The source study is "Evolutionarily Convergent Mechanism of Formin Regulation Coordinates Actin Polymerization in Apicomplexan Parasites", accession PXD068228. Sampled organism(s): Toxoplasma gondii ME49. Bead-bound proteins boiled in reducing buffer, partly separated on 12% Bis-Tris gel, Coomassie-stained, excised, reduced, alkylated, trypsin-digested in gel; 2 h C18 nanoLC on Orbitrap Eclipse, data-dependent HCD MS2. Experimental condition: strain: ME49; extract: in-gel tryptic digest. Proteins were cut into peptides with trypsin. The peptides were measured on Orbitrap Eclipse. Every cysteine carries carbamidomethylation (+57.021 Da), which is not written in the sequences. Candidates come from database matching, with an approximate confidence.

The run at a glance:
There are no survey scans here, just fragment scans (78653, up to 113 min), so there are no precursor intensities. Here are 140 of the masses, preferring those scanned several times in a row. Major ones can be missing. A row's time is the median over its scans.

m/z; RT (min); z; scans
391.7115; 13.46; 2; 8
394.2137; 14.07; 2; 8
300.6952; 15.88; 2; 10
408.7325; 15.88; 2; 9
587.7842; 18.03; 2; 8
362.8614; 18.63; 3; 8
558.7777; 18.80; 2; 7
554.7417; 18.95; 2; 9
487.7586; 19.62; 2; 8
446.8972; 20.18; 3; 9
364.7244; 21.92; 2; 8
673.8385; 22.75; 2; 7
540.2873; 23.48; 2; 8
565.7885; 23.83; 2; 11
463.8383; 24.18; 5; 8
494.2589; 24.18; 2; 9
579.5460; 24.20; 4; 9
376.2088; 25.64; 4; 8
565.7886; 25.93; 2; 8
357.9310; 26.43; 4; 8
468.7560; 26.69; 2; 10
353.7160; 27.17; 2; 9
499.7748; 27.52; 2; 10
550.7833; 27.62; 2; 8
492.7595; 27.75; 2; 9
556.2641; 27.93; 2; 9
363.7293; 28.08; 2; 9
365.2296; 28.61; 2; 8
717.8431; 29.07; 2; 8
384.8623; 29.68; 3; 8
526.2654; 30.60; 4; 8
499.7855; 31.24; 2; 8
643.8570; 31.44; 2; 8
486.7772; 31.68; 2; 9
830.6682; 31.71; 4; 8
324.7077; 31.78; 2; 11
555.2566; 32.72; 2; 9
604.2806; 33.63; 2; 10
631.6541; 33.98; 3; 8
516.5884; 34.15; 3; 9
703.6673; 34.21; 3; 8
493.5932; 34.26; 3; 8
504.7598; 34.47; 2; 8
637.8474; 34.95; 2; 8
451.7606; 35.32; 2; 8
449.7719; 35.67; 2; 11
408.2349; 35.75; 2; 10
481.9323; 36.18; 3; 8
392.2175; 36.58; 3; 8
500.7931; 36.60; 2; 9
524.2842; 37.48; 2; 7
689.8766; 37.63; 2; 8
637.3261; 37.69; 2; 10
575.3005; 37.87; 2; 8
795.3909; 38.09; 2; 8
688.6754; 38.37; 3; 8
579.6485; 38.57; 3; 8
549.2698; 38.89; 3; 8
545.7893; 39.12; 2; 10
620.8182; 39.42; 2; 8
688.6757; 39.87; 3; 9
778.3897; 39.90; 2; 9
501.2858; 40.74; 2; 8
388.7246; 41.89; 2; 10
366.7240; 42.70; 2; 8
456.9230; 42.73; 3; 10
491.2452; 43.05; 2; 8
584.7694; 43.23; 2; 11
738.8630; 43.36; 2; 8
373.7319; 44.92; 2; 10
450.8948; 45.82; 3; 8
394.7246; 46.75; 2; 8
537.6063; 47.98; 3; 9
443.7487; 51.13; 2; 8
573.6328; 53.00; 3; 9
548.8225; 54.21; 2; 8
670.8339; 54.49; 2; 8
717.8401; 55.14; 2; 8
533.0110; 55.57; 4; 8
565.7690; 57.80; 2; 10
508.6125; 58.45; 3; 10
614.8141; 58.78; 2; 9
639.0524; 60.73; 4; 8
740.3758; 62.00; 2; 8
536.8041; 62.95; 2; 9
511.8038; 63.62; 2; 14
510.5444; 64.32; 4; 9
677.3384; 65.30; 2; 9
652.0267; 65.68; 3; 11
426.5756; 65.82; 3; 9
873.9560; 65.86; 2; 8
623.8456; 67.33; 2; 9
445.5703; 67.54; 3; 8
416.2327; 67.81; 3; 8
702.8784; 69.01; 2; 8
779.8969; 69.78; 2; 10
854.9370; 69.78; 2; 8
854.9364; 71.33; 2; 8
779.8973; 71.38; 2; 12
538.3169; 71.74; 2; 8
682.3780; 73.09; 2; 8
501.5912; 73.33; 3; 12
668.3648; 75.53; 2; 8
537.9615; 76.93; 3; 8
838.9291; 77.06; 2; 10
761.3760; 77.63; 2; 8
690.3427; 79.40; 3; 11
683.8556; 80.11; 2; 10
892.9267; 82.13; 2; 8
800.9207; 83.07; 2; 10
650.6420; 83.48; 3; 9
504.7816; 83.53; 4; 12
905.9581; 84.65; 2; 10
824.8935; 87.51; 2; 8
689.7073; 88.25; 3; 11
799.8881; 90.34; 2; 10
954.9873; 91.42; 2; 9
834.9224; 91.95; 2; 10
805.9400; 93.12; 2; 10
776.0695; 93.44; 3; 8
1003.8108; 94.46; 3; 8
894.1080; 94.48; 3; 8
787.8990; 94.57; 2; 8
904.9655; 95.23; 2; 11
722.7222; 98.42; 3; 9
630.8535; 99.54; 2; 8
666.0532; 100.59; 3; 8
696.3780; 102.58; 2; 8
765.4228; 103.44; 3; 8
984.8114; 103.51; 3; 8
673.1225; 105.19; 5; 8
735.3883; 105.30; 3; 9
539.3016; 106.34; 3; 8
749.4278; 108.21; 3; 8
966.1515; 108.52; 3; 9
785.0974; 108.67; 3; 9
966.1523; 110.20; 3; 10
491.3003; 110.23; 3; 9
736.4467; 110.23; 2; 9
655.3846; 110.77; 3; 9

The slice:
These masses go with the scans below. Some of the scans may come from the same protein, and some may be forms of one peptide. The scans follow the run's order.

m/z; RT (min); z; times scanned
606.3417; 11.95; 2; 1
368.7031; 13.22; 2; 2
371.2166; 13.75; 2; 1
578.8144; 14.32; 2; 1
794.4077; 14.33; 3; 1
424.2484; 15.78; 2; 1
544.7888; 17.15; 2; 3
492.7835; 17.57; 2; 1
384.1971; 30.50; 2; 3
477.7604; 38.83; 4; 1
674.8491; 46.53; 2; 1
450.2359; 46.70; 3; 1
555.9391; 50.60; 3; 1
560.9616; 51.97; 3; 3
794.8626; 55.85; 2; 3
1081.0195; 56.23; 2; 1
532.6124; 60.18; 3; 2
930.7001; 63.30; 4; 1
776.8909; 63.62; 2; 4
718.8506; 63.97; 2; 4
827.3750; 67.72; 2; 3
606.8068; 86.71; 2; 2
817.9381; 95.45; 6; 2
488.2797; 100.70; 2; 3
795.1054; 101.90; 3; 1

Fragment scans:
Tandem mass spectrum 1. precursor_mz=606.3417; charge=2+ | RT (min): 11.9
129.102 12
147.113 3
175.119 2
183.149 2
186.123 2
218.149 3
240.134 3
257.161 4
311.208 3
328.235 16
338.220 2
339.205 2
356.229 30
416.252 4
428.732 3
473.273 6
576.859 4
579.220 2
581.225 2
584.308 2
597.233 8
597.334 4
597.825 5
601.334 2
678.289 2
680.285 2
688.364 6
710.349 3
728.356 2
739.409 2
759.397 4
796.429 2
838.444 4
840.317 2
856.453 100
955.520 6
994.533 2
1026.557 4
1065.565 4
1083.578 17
Fragment assignments:
- 147.11: y1 +K
- 218.15: y2 +A
- 416.25: y4 +PT
- 473.27: y5 +G
- 601.33: y6 +Q
- 688.36: y7 +S
- 759.40: y8 +A
- 856.45: y9 +P
- 428.73: y9++
- 955.52: y10 +V
- 1026.56: y11 +A
- 1083.58: y12 +G
- 186.12: b2 +KG
- 257.16: b3 +A
- 356.23: b4 +V
- 739.41: b8
- 796.43: b9 +G
- 994.53: b11 +PT
- 1065.57: b12 +A
- 129.10: y1-H2O
- 584.31: y6-NH3
- 838.44: y9-H2O
- 240.13: b3-NH3
- 338.22: b4-H2O
- 339.21: b4-NH3
- 328.24: a4
- 597.33: prec-H2O++
- 597.83: prec-NH3++
Putative peptide: KGAVPASQGPTAK
Probability correct: 99%
From: Uncharacterized protein (TGME49_203980, S8GE08)

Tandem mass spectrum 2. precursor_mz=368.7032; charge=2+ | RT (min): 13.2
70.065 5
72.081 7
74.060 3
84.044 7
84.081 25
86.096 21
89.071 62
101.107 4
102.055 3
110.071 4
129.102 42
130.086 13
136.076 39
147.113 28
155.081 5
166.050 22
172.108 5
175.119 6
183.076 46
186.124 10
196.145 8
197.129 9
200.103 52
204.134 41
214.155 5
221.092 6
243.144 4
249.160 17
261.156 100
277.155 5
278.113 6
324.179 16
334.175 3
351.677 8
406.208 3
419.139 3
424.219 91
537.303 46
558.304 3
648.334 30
Fragment assignments:
- 147.11: y1 +K
- 204.13: y2 +G
- 261.16: y3 +G
- 424.22: y4 +Y
- 537.30: y5 +I
- 200.10: b2 +AQ
- 129.10: y1-H2O
- 130.09: y1-NH3
- 186.12: y2-H2O
- 243.14: y3-H2O
- 406.21: y4-H2O
- 648.33: y6-NH3
- 183.08: b2-NH3
- 172.11: a2
- 221.09: internal-YG
- 249.16: internal-IY-CO
- 277.16: internal-IY
- 278.11: internal-YGG
- 334.18: internal-IYG
- 84.04: immonium Q-NH3
- 84.08: immonium K-NH3
- 86.10: immonium L/I
- 101.11: immonium K
- 136.08: immonium Y
Putative peptide: AQIYGGK
Probability correct: 99%
From: Uncharacterized protein (TGME49_260180, A0A125YTD8)

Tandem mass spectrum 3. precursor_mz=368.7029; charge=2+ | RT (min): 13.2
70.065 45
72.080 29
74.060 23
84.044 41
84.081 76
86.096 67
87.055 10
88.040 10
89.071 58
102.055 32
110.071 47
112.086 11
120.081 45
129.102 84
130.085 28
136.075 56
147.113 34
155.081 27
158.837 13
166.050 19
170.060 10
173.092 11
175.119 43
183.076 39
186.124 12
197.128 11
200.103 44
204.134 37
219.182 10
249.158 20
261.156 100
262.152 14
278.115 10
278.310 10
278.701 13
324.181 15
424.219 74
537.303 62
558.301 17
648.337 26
Same precursor as scan 2 and at about the same time. Recurring here: that scan's b2, y1, y2, y3, y4 and y5.
Fragment assignments:
- 147.11: y1 +K
- 204.13: y2 +G
- 261.16: y3 +G
- 424.22: y4 +Y
- 537.30: y5 +I
- 200.10: b2 +AQ
- 129.10: y1-H2O
- 130.09: y1-NH3
- 186.12: y2-H2O
- 648.34: y6-NH3
- 183.08: b2-NH3
- 278.12: internal-YGG
- 84.04: immonium Q-NH3
- 84.08: immonium K-NH3
- 86.10: immonium L/I
- 136.08: immonium Y
Putative peptide: AQIYGGK
Probability correct: 99%
From: Uncharacterized protein (TGME49_260180, A0A125YTD8)

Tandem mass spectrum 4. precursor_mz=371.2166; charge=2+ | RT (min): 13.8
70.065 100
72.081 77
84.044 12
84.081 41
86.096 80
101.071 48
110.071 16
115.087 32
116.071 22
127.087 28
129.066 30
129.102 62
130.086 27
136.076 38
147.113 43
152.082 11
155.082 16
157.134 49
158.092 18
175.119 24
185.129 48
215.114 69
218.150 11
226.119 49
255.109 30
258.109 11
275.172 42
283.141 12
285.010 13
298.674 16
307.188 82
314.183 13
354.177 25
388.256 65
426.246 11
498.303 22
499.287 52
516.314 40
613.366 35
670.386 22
Fragment assignments:
- 147.11: y1 +K
- 218.15: y2 +A
- 275.17: y3 +G
- 388.26: y4 +L
- 516.31: y5 +Q
- 613.37: y6 +P
- 307.19: y6++
- 670.39: y7 +G
- 129.07: b2 +AG
- 226.12: b3 +P
- 354.18: b4 +Q
- 129.10: y1-H2O
- 130.09: y1-NH3
- 499.29: y5-NH3
- 298.67: y6-NH3++
- 101.07: a2
- 127.09: internal-GP-CO
- 155.08: internal-GP
- 283.14: internal-GPQ
- 70.07: immonium P
- 84.04: immonium Q-NH3
- 84.08: immonium K-NH3
- 86.10: immonium L/I
Putative peptide: AGPQLGAK
Probability correct: 99%
From: Uncharacterized protein (TGME49_203980, S8GE08)

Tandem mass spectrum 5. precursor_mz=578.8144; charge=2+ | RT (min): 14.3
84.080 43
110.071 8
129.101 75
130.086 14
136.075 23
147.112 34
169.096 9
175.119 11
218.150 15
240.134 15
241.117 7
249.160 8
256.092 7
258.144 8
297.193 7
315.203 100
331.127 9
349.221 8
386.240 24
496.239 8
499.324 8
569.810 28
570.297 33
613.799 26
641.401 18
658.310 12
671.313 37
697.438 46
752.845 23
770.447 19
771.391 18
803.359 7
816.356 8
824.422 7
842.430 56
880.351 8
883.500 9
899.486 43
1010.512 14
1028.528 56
Fragment assignments:
- 147.11: y1 +K
- 218.15: y2 +A
- 315.20: y3 +P
- 386.24: y4 +A
- 499.32: y5 +L
- 641.40: y7 +AA
- 770.45: y8 +E
- 899.49: y9 +E
- 1028.53: y10 +E
- 258.14: b2 +KE
- 658.31: b6
- 771.39: b7 +L
- 842.43: b8 +A
- 1010.51: b10 +PA
- 129.10: y1-H2O
- 130.09: y1-NH3
- 297.19: y3-H2O
- 240.13: b2-H2O
- 241.12: b2-NH3
- 824.42: b8-H2O
- 569.81: prec-H2O++
- 570.30: prec-NH3++
- 169.10: internal-AP
- 84.08: immonium K-NH3
Putative peptide: KEEEAALAPAK
Probability correct: 99%
From: Uncharacterized protein (TGME49_203980, S8GE08)

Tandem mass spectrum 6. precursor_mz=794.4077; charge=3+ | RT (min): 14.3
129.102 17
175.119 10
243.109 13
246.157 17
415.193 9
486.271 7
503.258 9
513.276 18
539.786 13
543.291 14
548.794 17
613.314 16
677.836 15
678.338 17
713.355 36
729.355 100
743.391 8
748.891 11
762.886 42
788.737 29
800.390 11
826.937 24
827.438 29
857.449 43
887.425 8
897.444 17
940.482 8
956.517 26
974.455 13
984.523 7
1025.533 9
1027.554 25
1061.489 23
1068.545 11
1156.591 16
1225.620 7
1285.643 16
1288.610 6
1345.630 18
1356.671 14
Fragment assignments:
- 175.12: y1 +R
- 246.16: y2 +A
- 503.26: y4 +QE
- 729.36: y6 +PE
- 857.45: y7 +K
- 956.52: y8 +V
- 1027.55: y9 +A
- 1156.59: y10 +E
- 1285.64: y11 +E
- 1356.67: y12 +A
- 415.19: b3 +REE
- 543.29: b4 +K
- 897.44: b8
- 1025.53: b9 +K
- 513.28: b9++
- 548.79: b10++ +A
- 1225.62: b11 +E
- 613.31: b11++
- 677.84: b12++ +E
- 713.36: b13++ +A
- 762.89: b14++ +V
- 826.94: b15++ +K
- 1068.55: b19++
- 539.79: b10-H2O++
- 788.74: prec-NH3+++
- 678.34: b12++ isotope
- 827.44: b15++ isotope
Putative peptide: REEKPAGEKAEEAVKPEQEAR
Probability correct: 99%
From: Uncharacterized protein (TGME49_203980, S8GE08)

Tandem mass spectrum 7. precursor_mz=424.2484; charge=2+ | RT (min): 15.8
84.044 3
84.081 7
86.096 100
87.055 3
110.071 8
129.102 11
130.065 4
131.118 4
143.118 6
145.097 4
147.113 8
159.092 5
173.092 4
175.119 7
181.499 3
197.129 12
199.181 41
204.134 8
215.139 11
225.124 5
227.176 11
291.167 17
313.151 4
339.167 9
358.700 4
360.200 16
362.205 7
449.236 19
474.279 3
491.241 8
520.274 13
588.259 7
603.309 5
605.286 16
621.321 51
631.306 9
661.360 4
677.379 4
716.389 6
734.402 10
Fragment assignments:
- 147.11: y1 +K
- 204.13: y2 +G
- 291.17: y3 +S
- 362.21: y4 +A
- 449.24: y5 +S
- 225.12: y5++
- 520.27: y6 +A
- 621.32: y7 +T
- 734.40: y8 +L
- 227.18: b2 +LL
- 129.10: y1-H2O
- 173.09: y4-NH3++
- 603.31: y7-H2O
- 716.39: y8-H2O
- 358.70: y8-H2O++
- 199.18: a2
- 197.13: internal-LT-H2O
- 215.14: internal-LT
- 84.08: immonium K-NH3
- 86.10: immonium L/I
Putative peptide: LLTASASGK
Probability correct: 99%
From: Uncharacterized protein (TGME49_203980, S8GE08)

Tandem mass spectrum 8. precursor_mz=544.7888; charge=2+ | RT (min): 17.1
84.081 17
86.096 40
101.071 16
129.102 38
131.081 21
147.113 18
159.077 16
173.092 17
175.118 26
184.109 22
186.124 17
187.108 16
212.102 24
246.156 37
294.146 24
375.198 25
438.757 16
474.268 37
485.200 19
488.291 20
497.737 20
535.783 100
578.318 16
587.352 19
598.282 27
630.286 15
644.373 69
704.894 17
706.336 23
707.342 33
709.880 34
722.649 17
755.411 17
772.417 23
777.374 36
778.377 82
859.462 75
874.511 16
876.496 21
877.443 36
Fragment assignments:
- 175.12: y1 +R
- 246.16: y2 +A
- 375.20: y3 +E
- 474.27: y4 +V
- 587.35: y5 +L
- 644.37: y6 +G
- 859.46: y8 +SQ
- 755.41: y7-NH3
- 212.10: b2-H2O
- 485.20: b5-NH3
- 598.28: b6-NH3
- 101.07: a1
- 535.78: prec-H2O++
- 86.10: immonium L/I
Putative peptide: QTSQGLVEAR
Probability correct: 99%
From: Uncharacterized protein (TGME49_203980, S8GE08)

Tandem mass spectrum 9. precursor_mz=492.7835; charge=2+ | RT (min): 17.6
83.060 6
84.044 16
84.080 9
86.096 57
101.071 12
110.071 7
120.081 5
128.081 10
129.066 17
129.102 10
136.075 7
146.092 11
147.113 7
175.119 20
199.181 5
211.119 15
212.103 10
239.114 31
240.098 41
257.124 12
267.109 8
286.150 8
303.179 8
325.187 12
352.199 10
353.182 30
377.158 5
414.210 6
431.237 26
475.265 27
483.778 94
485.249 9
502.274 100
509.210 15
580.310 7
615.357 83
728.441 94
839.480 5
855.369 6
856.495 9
Fragment assignments:
- 175.12: y1 +R
- 303.18: y2 +Q
- 431.24: y3 +Q
- 502.27: y4 +A
- 615.36: y5 +L
- 728.44: y6 +L
- 856.50: y7 +Q
- 257.12: b2 +QQ
- 286.15: y2-NH3
- 414.21: y3-NH3
- 485.25: y4-NH3
- 839.48: y7-NH3
- 239.11: b2-H2O
- 240.10: b2-NH3
- 352.20: b3-H2O
- 353.18: b3-NH3
- 101.07: a1
- 483.78: prec-H2O++
- 84.04: immonium Q-NH3
- 86.10: immonium L/I
Putative peptide: QQLLAQQR
Probability correct: 99%
From: Uncharacterized protein (TGME49_203980, S8GE08)

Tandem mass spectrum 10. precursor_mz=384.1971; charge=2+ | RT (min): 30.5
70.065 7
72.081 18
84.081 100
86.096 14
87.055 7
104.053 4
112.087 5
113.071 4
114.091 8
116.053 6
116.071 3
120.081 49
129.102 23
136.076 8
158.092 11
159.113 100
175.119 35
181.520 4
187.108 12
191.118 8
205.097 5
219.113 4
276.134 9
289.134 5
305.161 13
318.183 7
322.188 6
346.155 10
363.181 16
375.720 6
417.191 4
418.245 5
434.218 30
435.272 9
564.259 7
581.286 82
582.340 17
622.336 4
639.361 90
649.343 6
Fragment assignments:
- 175.12: y1 +R
- 363.18: y3 +GM
- 434.22: y4 +A
- 581.29: y5 +F
- 187.11: b2 +SV
- 158.09: y1-NH3
- 289.13: y2-NH3
- 346.16: y3-NH3
- 417.19: y4-NH3
- 564.26: y5-NH3
- 159.11: a2
- 191.12: internal-FA-CO
- 219.11: internal-FA
- 276.13: internal-FAG
- 318.18: internal-VFA
- 72.08: immonium V
- 104.05: immonium M
- 112.09: immonium R-NH3
- 120.08: immonium F
Putative peptide: SVFAGMR
Probability correct: 98%
From: Uncharacterized protein (TGME49_260180, A0A125YTD8)

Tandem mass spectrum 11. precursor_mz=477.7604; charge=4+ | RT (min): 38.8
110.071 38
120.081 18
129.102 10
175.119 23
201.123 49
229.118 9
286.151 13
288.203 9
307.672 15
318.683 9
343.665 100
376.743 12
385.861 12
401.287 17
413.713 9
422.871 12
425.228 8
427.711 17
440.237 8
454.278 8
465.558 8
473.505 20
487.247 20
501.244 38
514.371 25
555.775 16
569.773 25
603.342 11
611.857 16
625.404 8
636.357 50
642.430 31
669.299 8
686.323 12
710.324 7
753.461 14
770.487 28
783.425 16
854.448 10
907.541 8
Fragment assignments:
- 175.12: y1 +R
- 288.20: y2 +L
- 401.29: y3 +L
- 514.37: y4 +L
- 642.43: y5 +Q
- 770.49: y6 +Q
- 907.54: y7 +H
- 454.28: y7++
- 611.86: y10++ +PAF
- 286.15: b4++
- 686.32: b5 +D
- 343.67: b5++
- 427.71: b7++ +PA
- 501.24: b8++ +F
- 569.77: b9++ +H
- 422.87: b10+++ +Q
- 465.56: b11+++ +Q
- 625.40: y5-NH3
- 753.46: y6-NH3
- 603.34: y10-NH3++
- 425.23: b3-NH3
- 669.30: b5-NH3
- 473.51: prec-NH3++++
- 110.07: immonium H
- 120.08: immonium F
Putative peptide: RREEDPAFHQQLLLR
Probability correct: 99%
From: Uncharacterized protein (TGME49_203980, S8GE08)

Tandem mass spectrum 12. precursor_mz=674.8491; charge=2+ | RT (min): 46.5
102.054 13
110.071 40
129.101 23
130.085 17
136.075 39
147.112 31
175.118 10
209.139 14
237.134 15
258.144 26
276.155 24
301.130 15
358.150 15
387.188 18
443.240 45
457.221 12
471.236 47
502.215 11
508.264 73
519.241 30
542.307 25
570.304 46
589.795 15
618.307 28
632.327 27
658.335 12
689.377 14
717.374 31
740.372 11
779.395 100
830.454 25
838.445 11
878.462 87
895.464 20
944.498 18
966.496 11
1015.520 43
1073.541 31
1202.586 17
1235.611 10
Fragment assignments:
- 147.11: y1 +K
- 276.16: y2 +E
- 519.24: y4 +NE
- 632.33: y5 +I
- 779.40: y6 +F
- 878.46: y7 +V
- 1015.52: y8 +H
- 508.26: y8++
- 589.80: y9++ +Y
- 1235.61: y10 +G
- 618.31: y10++
- 471.24: b4
- 570.30: b5 +V
- 717.37: b6 +F
- 830.45: b7 +I
- 944.50: b8 +N
- 1073.54: b9 +E
- 1202.59: b10 +E
- 129.10: y1-H2O
- 130.09: y1-NH3
- 258.14: y2-H2O
- 387.19: y3-H2O
- 502.22: y4-NH3
- 443.24: a4
- 542.31: a5
- 689.38: a6
- 209.14: internal-HV-CO
- 237.13: internal-HV
- 301.13: internal-YH
- 358.15: internal-GYH
- 457.22: internal-GYHV
- 102.05: immonium E
- 110.07: immonium H
- 136.08: immonium Y
Putative peptide: LGYHVFINEEK
Probability correct: 99%
From: Uncharacterized protein (TGME49_260180, A0A125YTD8)

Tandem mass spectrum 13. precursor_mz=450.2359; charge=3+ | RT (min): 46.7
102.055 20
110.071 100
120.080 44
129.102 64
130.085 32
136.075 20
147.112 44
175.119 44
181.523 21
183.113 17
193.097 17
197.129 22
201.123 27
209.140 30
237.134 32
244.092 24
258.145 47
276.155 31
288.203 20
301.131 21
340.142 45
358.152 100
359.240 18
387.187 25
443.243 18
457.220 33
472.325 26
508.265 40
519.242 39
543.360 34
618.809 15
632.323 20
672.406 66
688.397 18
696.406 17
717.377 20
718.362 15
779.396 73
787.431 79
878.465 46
Same neutral mass as scan 12, at another charge and at about the same time. Recurring here: that scan's b6, y1, y2, y4, y5, y6, y7 and y8++.
Fragment assignments:
- 147.11: y1 +K
- 276.16: y2 +E
- 519.24: y4 +NE
- 632.32: y5 +I
- 779.40: y6 +F
- 878.47: y7 +V
- 508.27: y8++ +H
- 717.38: b6
- 129.10: y1-H2O
- 130.09: y1-NH3
- 258.15: y2-H2O
- 387.19: y3-H2O
- 209.14: internal-HV-CO
- 237.13: internal-HV
- 244.09: internal-NE
- 301.13: internal-YH
- 358.15: internal-GYH
- 457.22: internal-GYHV
- 102.06: immonium E
- 110.07: immonium H
- 120.08: immonium F
- 136.08: immonium Y
Putative peptide: LGYHVFINEEK
Probability correct: 99%
From: Uncharacterized protein (TGME49_260180, A0A125YTD8)
Another precursor seems to contribute: LDEALALR [z=2] - y1 175.12, y2 288.20, y3 359.24, y4 472.33, y5 543.36, y6 672.41, y7 787.43

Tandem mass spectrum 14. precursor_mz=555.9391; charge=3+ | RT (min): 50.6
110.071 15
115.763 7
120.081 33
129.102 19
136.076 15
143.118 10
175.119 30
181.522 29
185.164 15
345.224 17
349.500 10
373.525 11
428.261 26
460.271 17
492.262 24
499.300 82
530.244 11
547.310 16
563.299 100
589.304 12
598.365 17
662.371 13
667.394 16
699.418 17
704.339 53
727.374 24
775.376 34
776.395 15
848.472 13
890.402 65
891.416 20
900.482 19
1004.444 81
Fragment assignments:
- 175.12: y1 +R
- 345.22: y3 +AV
- 492.26: y4 +M(+15.99)
- 563.30: y5 +A
- 662.37: y6 +V
- 460.27: b4
- 589.30: b5 +E
- 704.34: b6 +D
- 775.38: b7 +A
- 890.40: b8 +D
- 1004.44: b9 +N
- 428.26: y4-CH4SO
- 499.30: y5-CH4SO
- 598.37: y6-CH4SO
- 530.24: y10-H2O++
- 120.08: immonium F
Putative peptide: GRVFEDADNVAM(+15.99)AVR
Probability correct: 99%
From: Uncharacterized protein (TGME49_260180, A0A125YTD8)

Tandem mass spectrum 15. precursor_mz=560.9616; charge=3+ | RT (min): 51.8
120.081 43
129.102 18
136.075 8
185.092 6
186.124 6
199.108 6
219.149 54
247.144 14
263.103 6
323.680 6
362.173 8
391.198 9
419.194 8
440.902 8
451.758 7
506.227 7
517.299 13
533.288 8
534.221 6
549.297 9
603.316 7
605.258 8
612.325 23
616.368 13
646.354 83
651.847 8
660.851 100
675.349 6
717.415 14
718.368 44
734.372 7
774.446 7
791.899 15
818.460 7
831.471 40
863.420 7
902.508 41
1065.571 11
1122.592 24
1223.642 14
Fragment assignments:
- 517.30: y4
- 616.37: y5 +V
- 717.42: y6 +T
- 818.46: y7 +T
- 734.37: b6
- 863.42: b7 +E
- 129.10: y1-H2O
- 136.08: immonium Y
Putative peptide: KVYLDDETTVEQLK
Probability correct: 90%
From: Uncharacterized protein (TGME49_260180, A0A125YTD8)
Another precursor seems to contribute: VFDPTGYAGKPSLSSR [z=3] - b2 247.14, b3 362.17, y5 549.30, y6 646.35, y7 774.45, y8 831.47, y9 902.51, y10 1065.57, y11 1122.59, y12 1223.64

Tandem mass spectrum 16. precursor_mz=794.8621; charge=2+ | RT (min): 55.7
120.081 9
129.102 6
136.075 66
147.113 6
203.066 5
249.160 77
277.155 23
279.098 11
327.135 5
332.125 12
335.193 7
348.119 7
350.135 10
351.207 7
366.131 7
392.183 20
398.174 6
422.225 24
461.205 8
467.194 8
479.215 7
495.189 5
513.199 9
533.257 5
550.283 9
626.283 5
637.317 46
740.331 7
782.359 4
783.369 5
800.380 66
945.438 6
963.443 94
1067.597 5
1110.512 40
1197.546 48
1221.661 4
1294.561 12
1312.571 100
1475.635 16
Fragment assignments:
- 147.11: y1 +K
- 335.19: y3 +ST
- 422.23: y4 +S
- 550.28: y5 +Q
- 637.32: y6 +S
- 800.38: y7 +Y
- 963.44: y8 +Y
- 1110.51: y9 +F
- 1197.55: y10 +S
- 1312.57: y11 +D
- 1475.64: y12 +Y
- 277.16: b2 +LY
- 392.18: b3 +D
- 479.22: b4 +S
- 626.28: b5 +F
- 129.10: y1-H2O
- 533.26: y5-NH3
- 945.44: y8-H2O
- 1294.56: y11-H2O
- 461.21: b4-H2O
- 249.16: a2
- 203.07: internal-DS
- 279.10: internal-YD
- 327.14: internal-YY
- 332.13: internal-DSF-H2O
- 348.12: internal-YDS-H2O
- 350.14: internal-DSF
- 366.13: internal-YDS
- 398.17: internal-SFY
- 513.20: internal-YDSF
- 120.08: immonium F
- 136.08: immonium Y
Putative peptide: LYDSFYYSQSSTK
Probability correct: 99%
From: Uncharacterized protein (TGME49_260180, A0A125YTD8)

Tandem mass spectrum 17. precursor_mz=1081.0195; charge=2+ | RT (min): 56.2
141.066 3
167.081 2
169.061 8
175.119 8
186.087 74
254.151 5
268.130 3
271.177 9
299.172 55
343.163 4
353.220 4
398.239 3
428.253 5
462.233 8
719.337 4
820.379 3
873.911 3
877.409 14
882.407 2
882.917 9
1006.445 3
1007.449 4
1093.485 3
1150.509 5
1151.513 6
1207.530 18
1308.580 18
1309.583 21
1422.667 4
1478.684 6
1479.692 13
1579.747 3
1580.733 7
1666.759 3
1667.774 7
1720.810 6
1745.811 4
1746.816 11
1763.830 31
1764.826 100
Fragment assignments:
- 175.12: y1 +R
- 462.23: y4 +SAE
- 719.34: y7 +GAE
- 820.38: y8 +T
- 877.41: y9 +G
- 1006.45: y10 +E
- 1093.49: y11 +S
- 1150.51: y12 +G
- 1207.53: y13 +G
- 1308.58: y14 +T
- 1478.68: y16 +GL
- 1579.75: y17 +T
- 1666.76: y18 +S
- 1763.83: y19 +P
- 882.41: y19++
- 186.09: b2 +AN
- 299.17: b3 +L
- 398.24: b4 +V
- 1745.81: y19-H2O
- 1746.82: y19-NH3
- 873.91: y19-NH3++
- 169.06: b2-NH3
- 271.18: a3
- 343.16: internal-PSTG
- 1007.45: y10 isotope
- 1151.51: y12 isotope
- 1309.58: y14 isotope
Putative peptide: ANLVPSTGLTGGSEGTGAESAER
Probability correct: 99%
From: Uncharacterized protein (TGME49_203980, S8GE08)

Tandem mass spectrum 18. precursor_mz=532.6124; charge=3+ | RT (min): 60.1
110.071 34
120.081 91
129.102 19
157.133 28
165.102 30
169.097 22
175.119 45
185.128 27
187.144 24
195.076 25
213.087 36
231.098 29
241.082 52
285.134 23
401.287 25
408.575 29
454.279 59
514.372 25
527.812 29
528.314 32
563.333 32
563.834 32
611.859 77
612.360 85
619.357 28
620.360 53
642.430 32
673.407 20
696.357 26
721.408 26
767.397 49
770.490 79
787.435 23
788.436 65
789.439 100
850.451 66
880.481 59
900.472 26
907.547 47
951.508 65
Against scan 11, the neutral mass is about 312.20 Da lighter. Shared peaks include scan 11's y1, y3, y4, y5, y6, y7, y7++ and y10++.
Fragment assignments:
- 175.12: y1 +R
- 401.29: y3 +LL
- 514.37: y4 +L
- 642.43: y5 +Q
- 770.49: y6 +Q
- 907.55: y7 +H
- 454.28: y7++
- 527.81: y8++ +F
- 563.33: y9++ +A
- 611.86: y10++ +P
- 241.08: b2-H2O
- 231.10: a2
- 110.07: immonium H
- 120.08: immonium F
- 528.31: y8++ isotope
- 563.83: y9++ isotope
- 612.36: y10++ isotope
Putative peptide: EEDPAFHQQLLLR
Probability correct: 99%
From: Uncharacterized protein (TGME49_203980, S8GE08)

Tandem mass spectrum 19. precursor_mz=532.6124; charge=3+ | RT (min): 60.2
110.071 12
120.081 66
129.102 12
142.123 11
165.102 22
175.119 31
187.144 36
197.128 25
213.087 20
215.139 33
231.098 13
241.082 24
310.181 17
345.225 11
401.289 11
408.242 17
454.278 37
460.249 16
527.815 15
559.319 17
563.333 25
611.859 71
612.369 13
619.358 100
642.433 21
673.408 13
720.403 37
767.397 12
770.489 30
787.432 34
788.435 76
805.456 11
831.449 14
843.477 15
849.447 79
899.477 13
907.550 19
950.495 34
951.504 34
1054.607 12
Same precursor as scan 18 and at about the same time. Shared peaks include scan 18's y3, y5, y6, y7, y7++, y8++, y9++ and y10++.
Fragment assignments:
- 175.12: y1 +R
- 401.29: y3 +LL
- 642.43: y5 +QL
- 770.49: y6 +Q
- 907.55: y7 +H
- 454.28: y7++
- 1054.61: y8 +F
- 527.82: y8++
- 563.33: y9++ +A
- 611.86: y10++ +P
- 408.24: y10+++
- 241.08: b2-H2O
- 231.10: a2
- 110.07: immonium H
- 120.08: immonium F
Putative peptide: EEDPAFHQQLLLR
Probability correct: 99%
From: Uncharacterized protein (TGME49_203980, S8GE08)
Another precursor seems to contribute: LTETPFSLR [z=2] - b2 215.14, y5 619.36, y6 720.40, y7 849.45, y8 950.50

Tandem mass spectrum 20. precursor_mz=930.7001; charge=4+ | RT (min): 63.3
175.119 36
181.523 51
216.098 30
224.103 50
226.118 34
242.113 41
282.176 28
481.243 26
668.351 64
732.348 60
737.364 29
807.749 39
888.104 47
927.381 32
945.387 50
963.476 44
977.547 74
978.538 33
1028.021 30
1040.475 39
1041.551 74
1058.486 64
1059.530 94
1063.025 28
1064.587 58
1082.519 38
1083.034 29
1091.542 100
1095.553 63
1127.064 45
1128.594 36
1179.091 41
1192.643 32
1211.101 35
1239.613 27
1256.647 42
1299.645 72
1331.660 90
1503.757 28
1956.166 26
Fragment assignments:
- 175.12: y1 +R
- 732.35: y6
- 1041.55: y9 +PLV
- 1128.59: y10 +S
- 1256.65: y11 +Q
- 963.48: y18++
- 1063.03: y20++ +AQ
- 1091.54: y21++ +G
- 1127.06: y22++ +A
- 1211.10: y24++ +PA
- 807.75: y24+++
- 1239.61: y25++ +G
- 1331.66: y27++ +PS
- 888.10: y27+++
- 1082.52: y34+++
- 216.10: b2 +SQ
- 945.39: b11
- 1058.49: b12 +L
- 668.35: y6-CH4SO
- 977.55: y9-CH4SO
- 1064.59: y10-CH4SO
- 1192.64: y11-CH4SO
- 1083.03: y21-NH3++
- 927.38: b11-H2O
- 1040.48: b12-H2O
- 224.10: internal-SGP-H2O
- 226.12: internal-QP
- 242.11: internal-SGP
- 481.24: internal-PSGPAA
Putative peptide: SQDGSASSGPALPSGPAAGAQSASLSSHQSPLVGQQPM(+15.99)R
Probability correct: 90%
From: Uncharacterized protein (TGME49_203980, S8GE08)

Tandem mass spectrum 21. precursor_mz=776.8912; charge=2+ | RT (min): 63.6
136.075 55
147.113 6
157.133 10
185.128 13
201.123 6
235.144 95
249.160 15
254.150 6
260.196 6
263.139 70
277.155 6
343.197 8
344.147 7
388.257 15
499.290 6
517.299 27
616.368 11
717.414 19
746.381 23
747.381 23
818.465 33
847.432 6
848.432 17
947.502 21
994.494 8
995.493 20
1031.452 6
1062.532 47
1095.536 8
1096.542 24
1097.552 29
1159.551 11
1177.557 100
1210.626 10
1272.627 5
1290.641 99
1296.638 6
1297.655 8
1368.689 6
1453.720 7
Relative to scan 15, the neutral mass is about 128.10 Da lighter. Recurring here: that scan's y4, y5, y6 and y7.
Fragment assignments:
- 147.11: y1 +K
- 260.20: y2 +L
- 388.26: y3 +Q
- 517.30: y4 +E
- 616.37: y5 +V
- 717.41: y6 +T
- 818.47: y7 +T
- 947.50: y8 +E
- 1062.53: y9 +D
- 1177.56: y10 +D
- 1290.64: y11 +L
- 1453.72: y12 +Y
- 263.14: b2 +VY
- 499.29: y4-H2O
- 1159.55: y10-H2O
- 1272.63: y11-H2O
- 235.14: a2
- 201.12: internal-TV
- 249.16: internal-YL-CO
- 277.16: internal-YL
- 344.15: internal-LDD
- 136.08: immonium Y
Putative peptide: VYLDDETTVEQLK
Probability correct: 99%
From: Uncharacterized protein (TGME49_260180, A0A125YTD8)

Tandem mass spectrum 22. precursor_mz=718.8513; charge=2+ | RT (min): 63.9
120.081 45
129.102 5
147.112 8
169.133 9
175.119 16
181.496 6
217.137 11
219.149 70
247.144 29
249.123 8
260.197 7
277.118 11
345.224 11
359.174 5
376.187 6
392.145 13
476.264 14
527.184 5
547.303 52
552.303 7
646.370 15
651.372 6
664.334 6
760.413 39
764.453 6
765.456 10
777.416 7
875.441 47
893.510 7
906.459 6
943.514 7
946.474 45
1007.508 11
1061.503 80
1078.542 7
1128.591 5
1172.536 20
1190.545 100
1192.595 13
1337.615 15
Fragment assignments:
- 175.12: y1 +R
- 345.22: y3 +AV
- 476.26: y4 +M
- 547.30: y5 +A
- 646.37: y6 +V
- 760.41: y7 +N
- 875.44: y8 +D
- 946.47: y9 +A
- 1061.50: y10 +D
- 1190.55: y11 +E
- 1337.62: y12 +F
- 247.14: b2 +VF
- 376.19: b3 +E
- 1172.54: y11-H2O
- 219.15: a2
- 249.12: internal-FE-CO
- 277.12: internal-FE
- 392.15: internal-FED
- 120.08: immonium F
Putative peptide: VFEDADNVAMAVR
Probability correct: 90%
From: Uncharacterized protein (TGME49_260180, A0A125YTD8)
Another precursor seems to contribute: LMNATEIQEM(+15.99)LK [z=2] - y1 147.11, y2 260.20, b3 359.17, y5 664.33, y6 777.42, y7 906.46, y8 1007.51, y9 1078.54, y10 1192.60

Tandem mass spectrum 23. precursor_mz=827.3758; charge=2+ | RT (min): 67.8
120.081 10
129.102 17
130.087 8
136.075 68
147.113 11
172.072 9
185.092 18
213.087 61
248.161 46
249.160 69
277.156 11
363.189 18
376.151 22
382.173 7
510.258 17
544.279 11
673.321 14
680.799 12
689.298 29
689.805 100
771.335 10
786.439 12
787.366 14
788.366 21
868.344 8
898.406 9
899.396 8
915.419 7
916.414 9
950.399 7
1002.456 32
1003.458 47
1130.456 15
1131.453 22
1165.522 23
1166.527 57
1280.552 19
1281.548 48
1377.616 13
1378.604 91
Fragment assignments:
- 147.11: y1 +K
- 248.16: y2 +T
- 363.19: y3 +D
- 510.26: y4 +F
- 673.32: y5 +Y
- 787.37: y6 +N
- 915.42: y7 +Q
- 1002.46: y8 +S
- 1165.52: y9 +Y
- 1280.55: y10 +D
- 1377.62: y11 +P
- 689.30: y11++
- 277.16: b2 +LY
- 129.10: y1-H2O
- 130.09: y1-NH3
- 898.41: y7-NH3
- 680.80: y11-NH3++
- 249.16: a2
- 185.09: internal-PD-CO
- 213.09: internal-PD
- 376.15: internal-YPD
- 120.08: immonium F
- 136.08: immonium Y
Putative peptide: LYPDYSQNYFDTK
Probability correct: 99%
From: Uncharacterized protein (TGME49_260180, A0A125YTD8)

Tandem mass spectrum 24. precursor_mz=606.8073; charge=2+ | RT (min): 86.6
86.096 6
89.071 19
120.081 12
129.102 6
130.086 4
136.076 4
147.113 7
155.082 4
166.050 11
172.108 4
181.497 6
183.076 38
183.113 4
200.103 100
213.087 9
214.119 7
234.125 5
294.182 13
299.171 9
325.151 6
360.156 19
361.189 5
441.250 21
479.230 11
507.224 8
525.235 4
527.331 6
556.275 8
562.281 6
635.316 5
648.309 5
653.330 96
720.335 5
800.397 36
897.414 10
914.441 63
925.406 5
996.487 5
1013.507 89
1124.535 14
Fragment assignments:
- 147.11: y1 +K
- 294.18: y2 +F
- 441.25: y3 +F
- 556.28: y4 +D
- 653.33: y5 +P
- 800.40: y6 +F
- 914.44: y7 +N
- 1013.51: y8 +V
- 200.10: b2 +AQ
- 299.17: b3 +V
- 129.10: y1-H2O
- 130.09: y1-NH3
- 635.32: y5-H2O
- 897.41: y7-NH3
- 996.49: y8-NH3
- 1124.54: y9-NH3
- 562.28: y9-H2O++
- 183.08: b2-NH3
- 172.11: a2
- 213.09: internal-PD
- 214.12: internal-VN
- 360.16: internal-FPD
- 361.19: internal-VNF
- 507.22: internal-FPDF
- 120.08: immonium F
Putative peptide: AQVNFPDFFK
Probability correct: 99%
From: Uncharacterized protein (TGME49_203980, S8GE08)

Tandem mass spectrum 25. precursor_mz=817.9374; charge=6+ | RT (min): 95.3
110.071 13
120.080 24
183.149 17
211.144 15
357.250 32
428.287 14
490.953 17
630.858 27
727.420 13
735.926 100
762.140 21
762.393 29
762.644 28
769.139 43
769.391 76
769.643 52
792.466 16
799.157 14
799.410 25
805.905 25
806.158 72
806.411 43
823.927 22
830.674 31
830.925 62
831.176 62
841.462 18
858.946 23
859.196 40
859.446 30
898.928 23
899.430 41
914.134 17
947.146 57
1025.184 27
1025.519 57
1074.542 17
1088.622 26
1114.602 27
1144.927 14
Fragment assignments: none
Putative peptide: no reliable match

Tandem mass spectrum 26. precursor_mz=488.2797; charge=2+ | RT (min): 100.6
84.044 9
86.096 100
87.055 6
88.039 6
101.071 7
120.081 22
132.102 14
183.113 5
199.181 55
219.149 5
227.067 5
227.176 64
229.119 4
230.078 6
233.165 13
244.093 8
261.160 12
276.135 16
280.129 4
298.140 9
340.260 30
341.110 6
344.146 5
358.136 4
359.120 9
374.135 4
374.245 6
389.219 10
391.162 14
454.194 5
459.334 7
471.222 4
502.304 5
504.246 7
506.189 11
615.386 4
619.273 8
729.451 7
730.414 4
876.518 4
Fragment assignments:
- 132.10: y1 +L
- 227.18: b2 +LL
- 340.26: b3 +L
- 615.39: b5 +FQ
- 730.41: b6 +D
- 229.12: y2-NH3
- 344.15: y3-NH3
- 471.22: y4-H2O
- 619.27: y5-NH3
- 199.18: a2
- 230.08: internal-DN
- 233.17: internal-LF-CO
- 244.09: internal-QD
- 261.16: internal-LF
- 276.14: internal-FQ
- 358.14: internal-QDN
- 374.25: internal-LLF
- 389.22: internal-LFQ
- 391.16: internal-FQD
- 502.30: internal-LLFQ
- 504.25: internal-LFQD
- 84.04: immonium Q-NH3
- 86.10: immonium L/I
- 87.06: immonium N
- 88.04: immonium D
- 101.07: immonium Q
- 120.08: immonium F
Putative peptide: LLLFQDNL
Probability correct: 98%
From: Uncharacterized protein (TGME49_260180, A0A125YTD8)

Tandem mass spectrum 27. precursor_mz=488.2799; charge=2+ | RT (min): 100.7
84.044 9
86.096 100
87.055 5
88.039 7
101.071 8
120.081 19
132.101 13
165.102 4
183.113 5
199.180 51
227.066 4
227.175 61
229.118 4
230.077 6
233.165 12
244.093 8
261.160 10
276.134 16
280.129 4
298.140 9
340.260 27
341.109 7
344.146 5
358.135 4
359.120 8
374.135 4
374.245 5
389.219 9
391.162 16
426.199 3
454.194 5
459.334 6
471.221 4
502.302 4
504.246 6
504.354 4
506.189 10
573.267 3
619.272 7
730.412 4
Same precursor as scan 26 and at about the same time. The peaks in common include that scan's b2, b3, b6 and y1.
Fragment assignments:
- 132.10: y1 +L
- 227.18: b2 +LL
- 340.26: b3 +L
- 730.41: b6 +FQD
- 229.12: y2-NH3
- 344.15: y3-NH3
- 471.22: y4-H2O
- 619.27: y5-NH3
- 199.18: a2
- 230.08: internal-DN
- 233.17: internal-LF-CO
- 244.09: internal-QD
- 261.16: internal-LF
- 276.13: internal-FQ
- 358.14: internal-QDN
- 374.25: internal-LLF
- 389.22: internal-LFQ
- 391.16: internal-FQD
- 502.30: internal-LLFQ
- 504.25: internal-LFQD
- 84.04: immonium Q-NH3
- 86.10: immonium L/I
- 87.06: immonium N
- 88.04: immonium D
- 101.07: immonium Q
- 120.08: immonium F
Putative peptide: LLLFQDNL
Probability correct: 99%
From: Uncharacterized protein (TGME49_260180, A0A125YTD8)

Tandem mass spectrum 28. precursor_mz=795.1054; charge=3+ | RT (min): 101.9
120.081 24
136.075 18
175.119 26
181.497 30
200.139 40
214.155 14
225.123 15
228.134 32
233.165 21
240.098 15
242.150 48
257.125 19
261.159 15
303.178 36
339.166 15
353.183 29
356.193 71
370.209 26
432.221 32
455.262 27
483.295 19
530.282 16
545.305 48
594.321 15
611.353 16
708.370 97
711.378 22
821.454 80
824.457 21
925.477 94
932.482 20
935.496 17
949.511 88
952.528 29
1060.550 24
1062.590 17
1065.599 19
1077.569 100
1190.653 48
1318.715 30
Fragment assignments:
- 175.12: y1 +R
- 303.18: y2 +Q
- 432.22: y3 +E
- 545.31: y4 +L
- 708.37: y5 +Y
- 821.45: y6 +L
- 949.51: y7 +Q
- 1077.57: y8 +Q
- 1190.65: y9 +I
- 1318.72: y10 +Q
- 228.13: b2 +NL
- 356.19: b3 +Q
- 455.26: b4 +V
- 711.38: b6 +QQ
- 824.46: b7 +L
- 952.53: b8 +Q
- 1065.60: b9 +L
- 932.48: y7-NH3
- 1060.55: y8-NH3
- 530.28: y8-H2O++
- 339.17: b3-NH3
- 935.50: b8-NH3
- 200.14: a2
- 214.16: internal-LQ-CO
- 242.15: internal-LQ
- 257.13: internal-QQ
- 370.21: internal-QQL
- 483.30: internal-QLQL
- 136.08: immonium Y
Putative peptide: NLQVQQLQLQIQQLYLEQR
Probability correct: 99%
From: Uncharacterized protein (TGME49_203980, S8GE08)

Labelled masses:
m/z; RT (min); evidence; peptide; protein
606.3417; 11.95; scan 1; KGAVPASQGPTAK; Uncharacterized protein (S8GE08)
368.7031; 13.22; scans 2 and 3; AQIYGGK; Uncharacterized protein (A0A125YTD8)
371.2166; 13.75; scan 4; AGPQLGAK; Uncharacterized protein (S8GE08)
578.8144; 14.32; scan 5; KEEEAALAPAK; Uncharacterized protein (S8GE08)
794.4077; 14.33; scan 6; REEKPAGEKAEEAVKPEQEAR; Uncharacterized protein (S8GE08)
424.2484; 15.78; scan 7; LLTASASGK; Uncharacterized protein (S8GE08)
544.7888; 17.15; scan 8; QTSQGLVEAR; Uncharacterized protein (S8GE08)
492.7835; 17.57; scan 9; QQLLAQQR; Uncharacterized protein (S8GE08)
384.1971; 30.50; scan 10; SVFAGMR; Uncharacterized protein (A0A125YTD8)
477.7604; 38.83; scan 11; RREEDPAFHQQLLLR; Uncharacterized protein (S8GE08)
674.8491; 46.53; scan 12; LGYHVFINEEK; Uncharacterized protein (A0A125YTD8)
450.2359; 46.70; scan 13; LGYHVFINEEK; Uncharacterized protein (A0A125YTD8)
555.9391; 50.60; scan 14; GRVFEDADNVAM(+15.99)AVR; Uncharacterized protein (A0A125YTD8)
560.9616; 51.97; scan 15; KVYLDDETTVEQLK; Uncharacterized protein (A0A125YTD8)
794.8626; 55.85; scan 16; LYDSFYYSQSSTK; Uncharacterized protein (A0A125YTD8)
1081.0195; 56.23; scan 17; ANLVPSTGLTGGSEGTGAESAER; Uncharacterized protein (S8GE08)
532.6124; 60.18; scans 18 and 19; EEDPAFHQQLLLR; Uncharacterized protein (S8GE08)
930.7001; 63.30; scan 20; SQDGSASSGPALPSGPAAGAQSASLSSHQSPLVGQQPM(+15.99)R; Uncharacterized protein (S8GE08)
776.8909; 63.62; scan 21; VYLDDETTVEQLK; Uncharacterized protein (A0A125YTD8)
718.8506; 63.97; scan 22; VFEDADNVAMAVR; Uncharacterized protein (A0A125YTD8)
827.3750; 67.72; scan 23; LYPDYSQNYFDTK; Uncharacterized protein (A0A125YTD8)
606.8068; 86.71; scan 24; AQVNFPDFFK; Uncharacterized protein (S8GE08)
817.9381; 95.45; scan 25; no label; -
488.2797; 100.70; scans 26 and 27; LLLFQDNL; Uncharacterized protein (A0A125YTD8)
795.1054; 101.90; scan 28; NLQVQQLQLQIQQLYLEQR; Uncharacterized protein (S8GE08)

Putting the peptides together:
- Scans 1, 4, 5, 6, 7, 8, 9, 11, 17, 18, 19, 20, 24 and 28: 13 peptides of Uncharacterized protein (TGME49_203980, S8GE08). These scans cover residues 1299-1311, 1350-1381, 1411-1420, 1445-1500, 1554-1586, 1665-1683 and 1801-1823 of its 1919 residues.
- Scans 2, 3, 10, 12, 13, 14, 15, 16, 21, 22, 23, 26 and 27: 10 peptides of Uncharacterized protein (TGME49_260180, A0A125YTD8). These scans cover residues 16-22, 32-44, 66-89, 95-115, 127-141 and 150-157 of its 157 residues.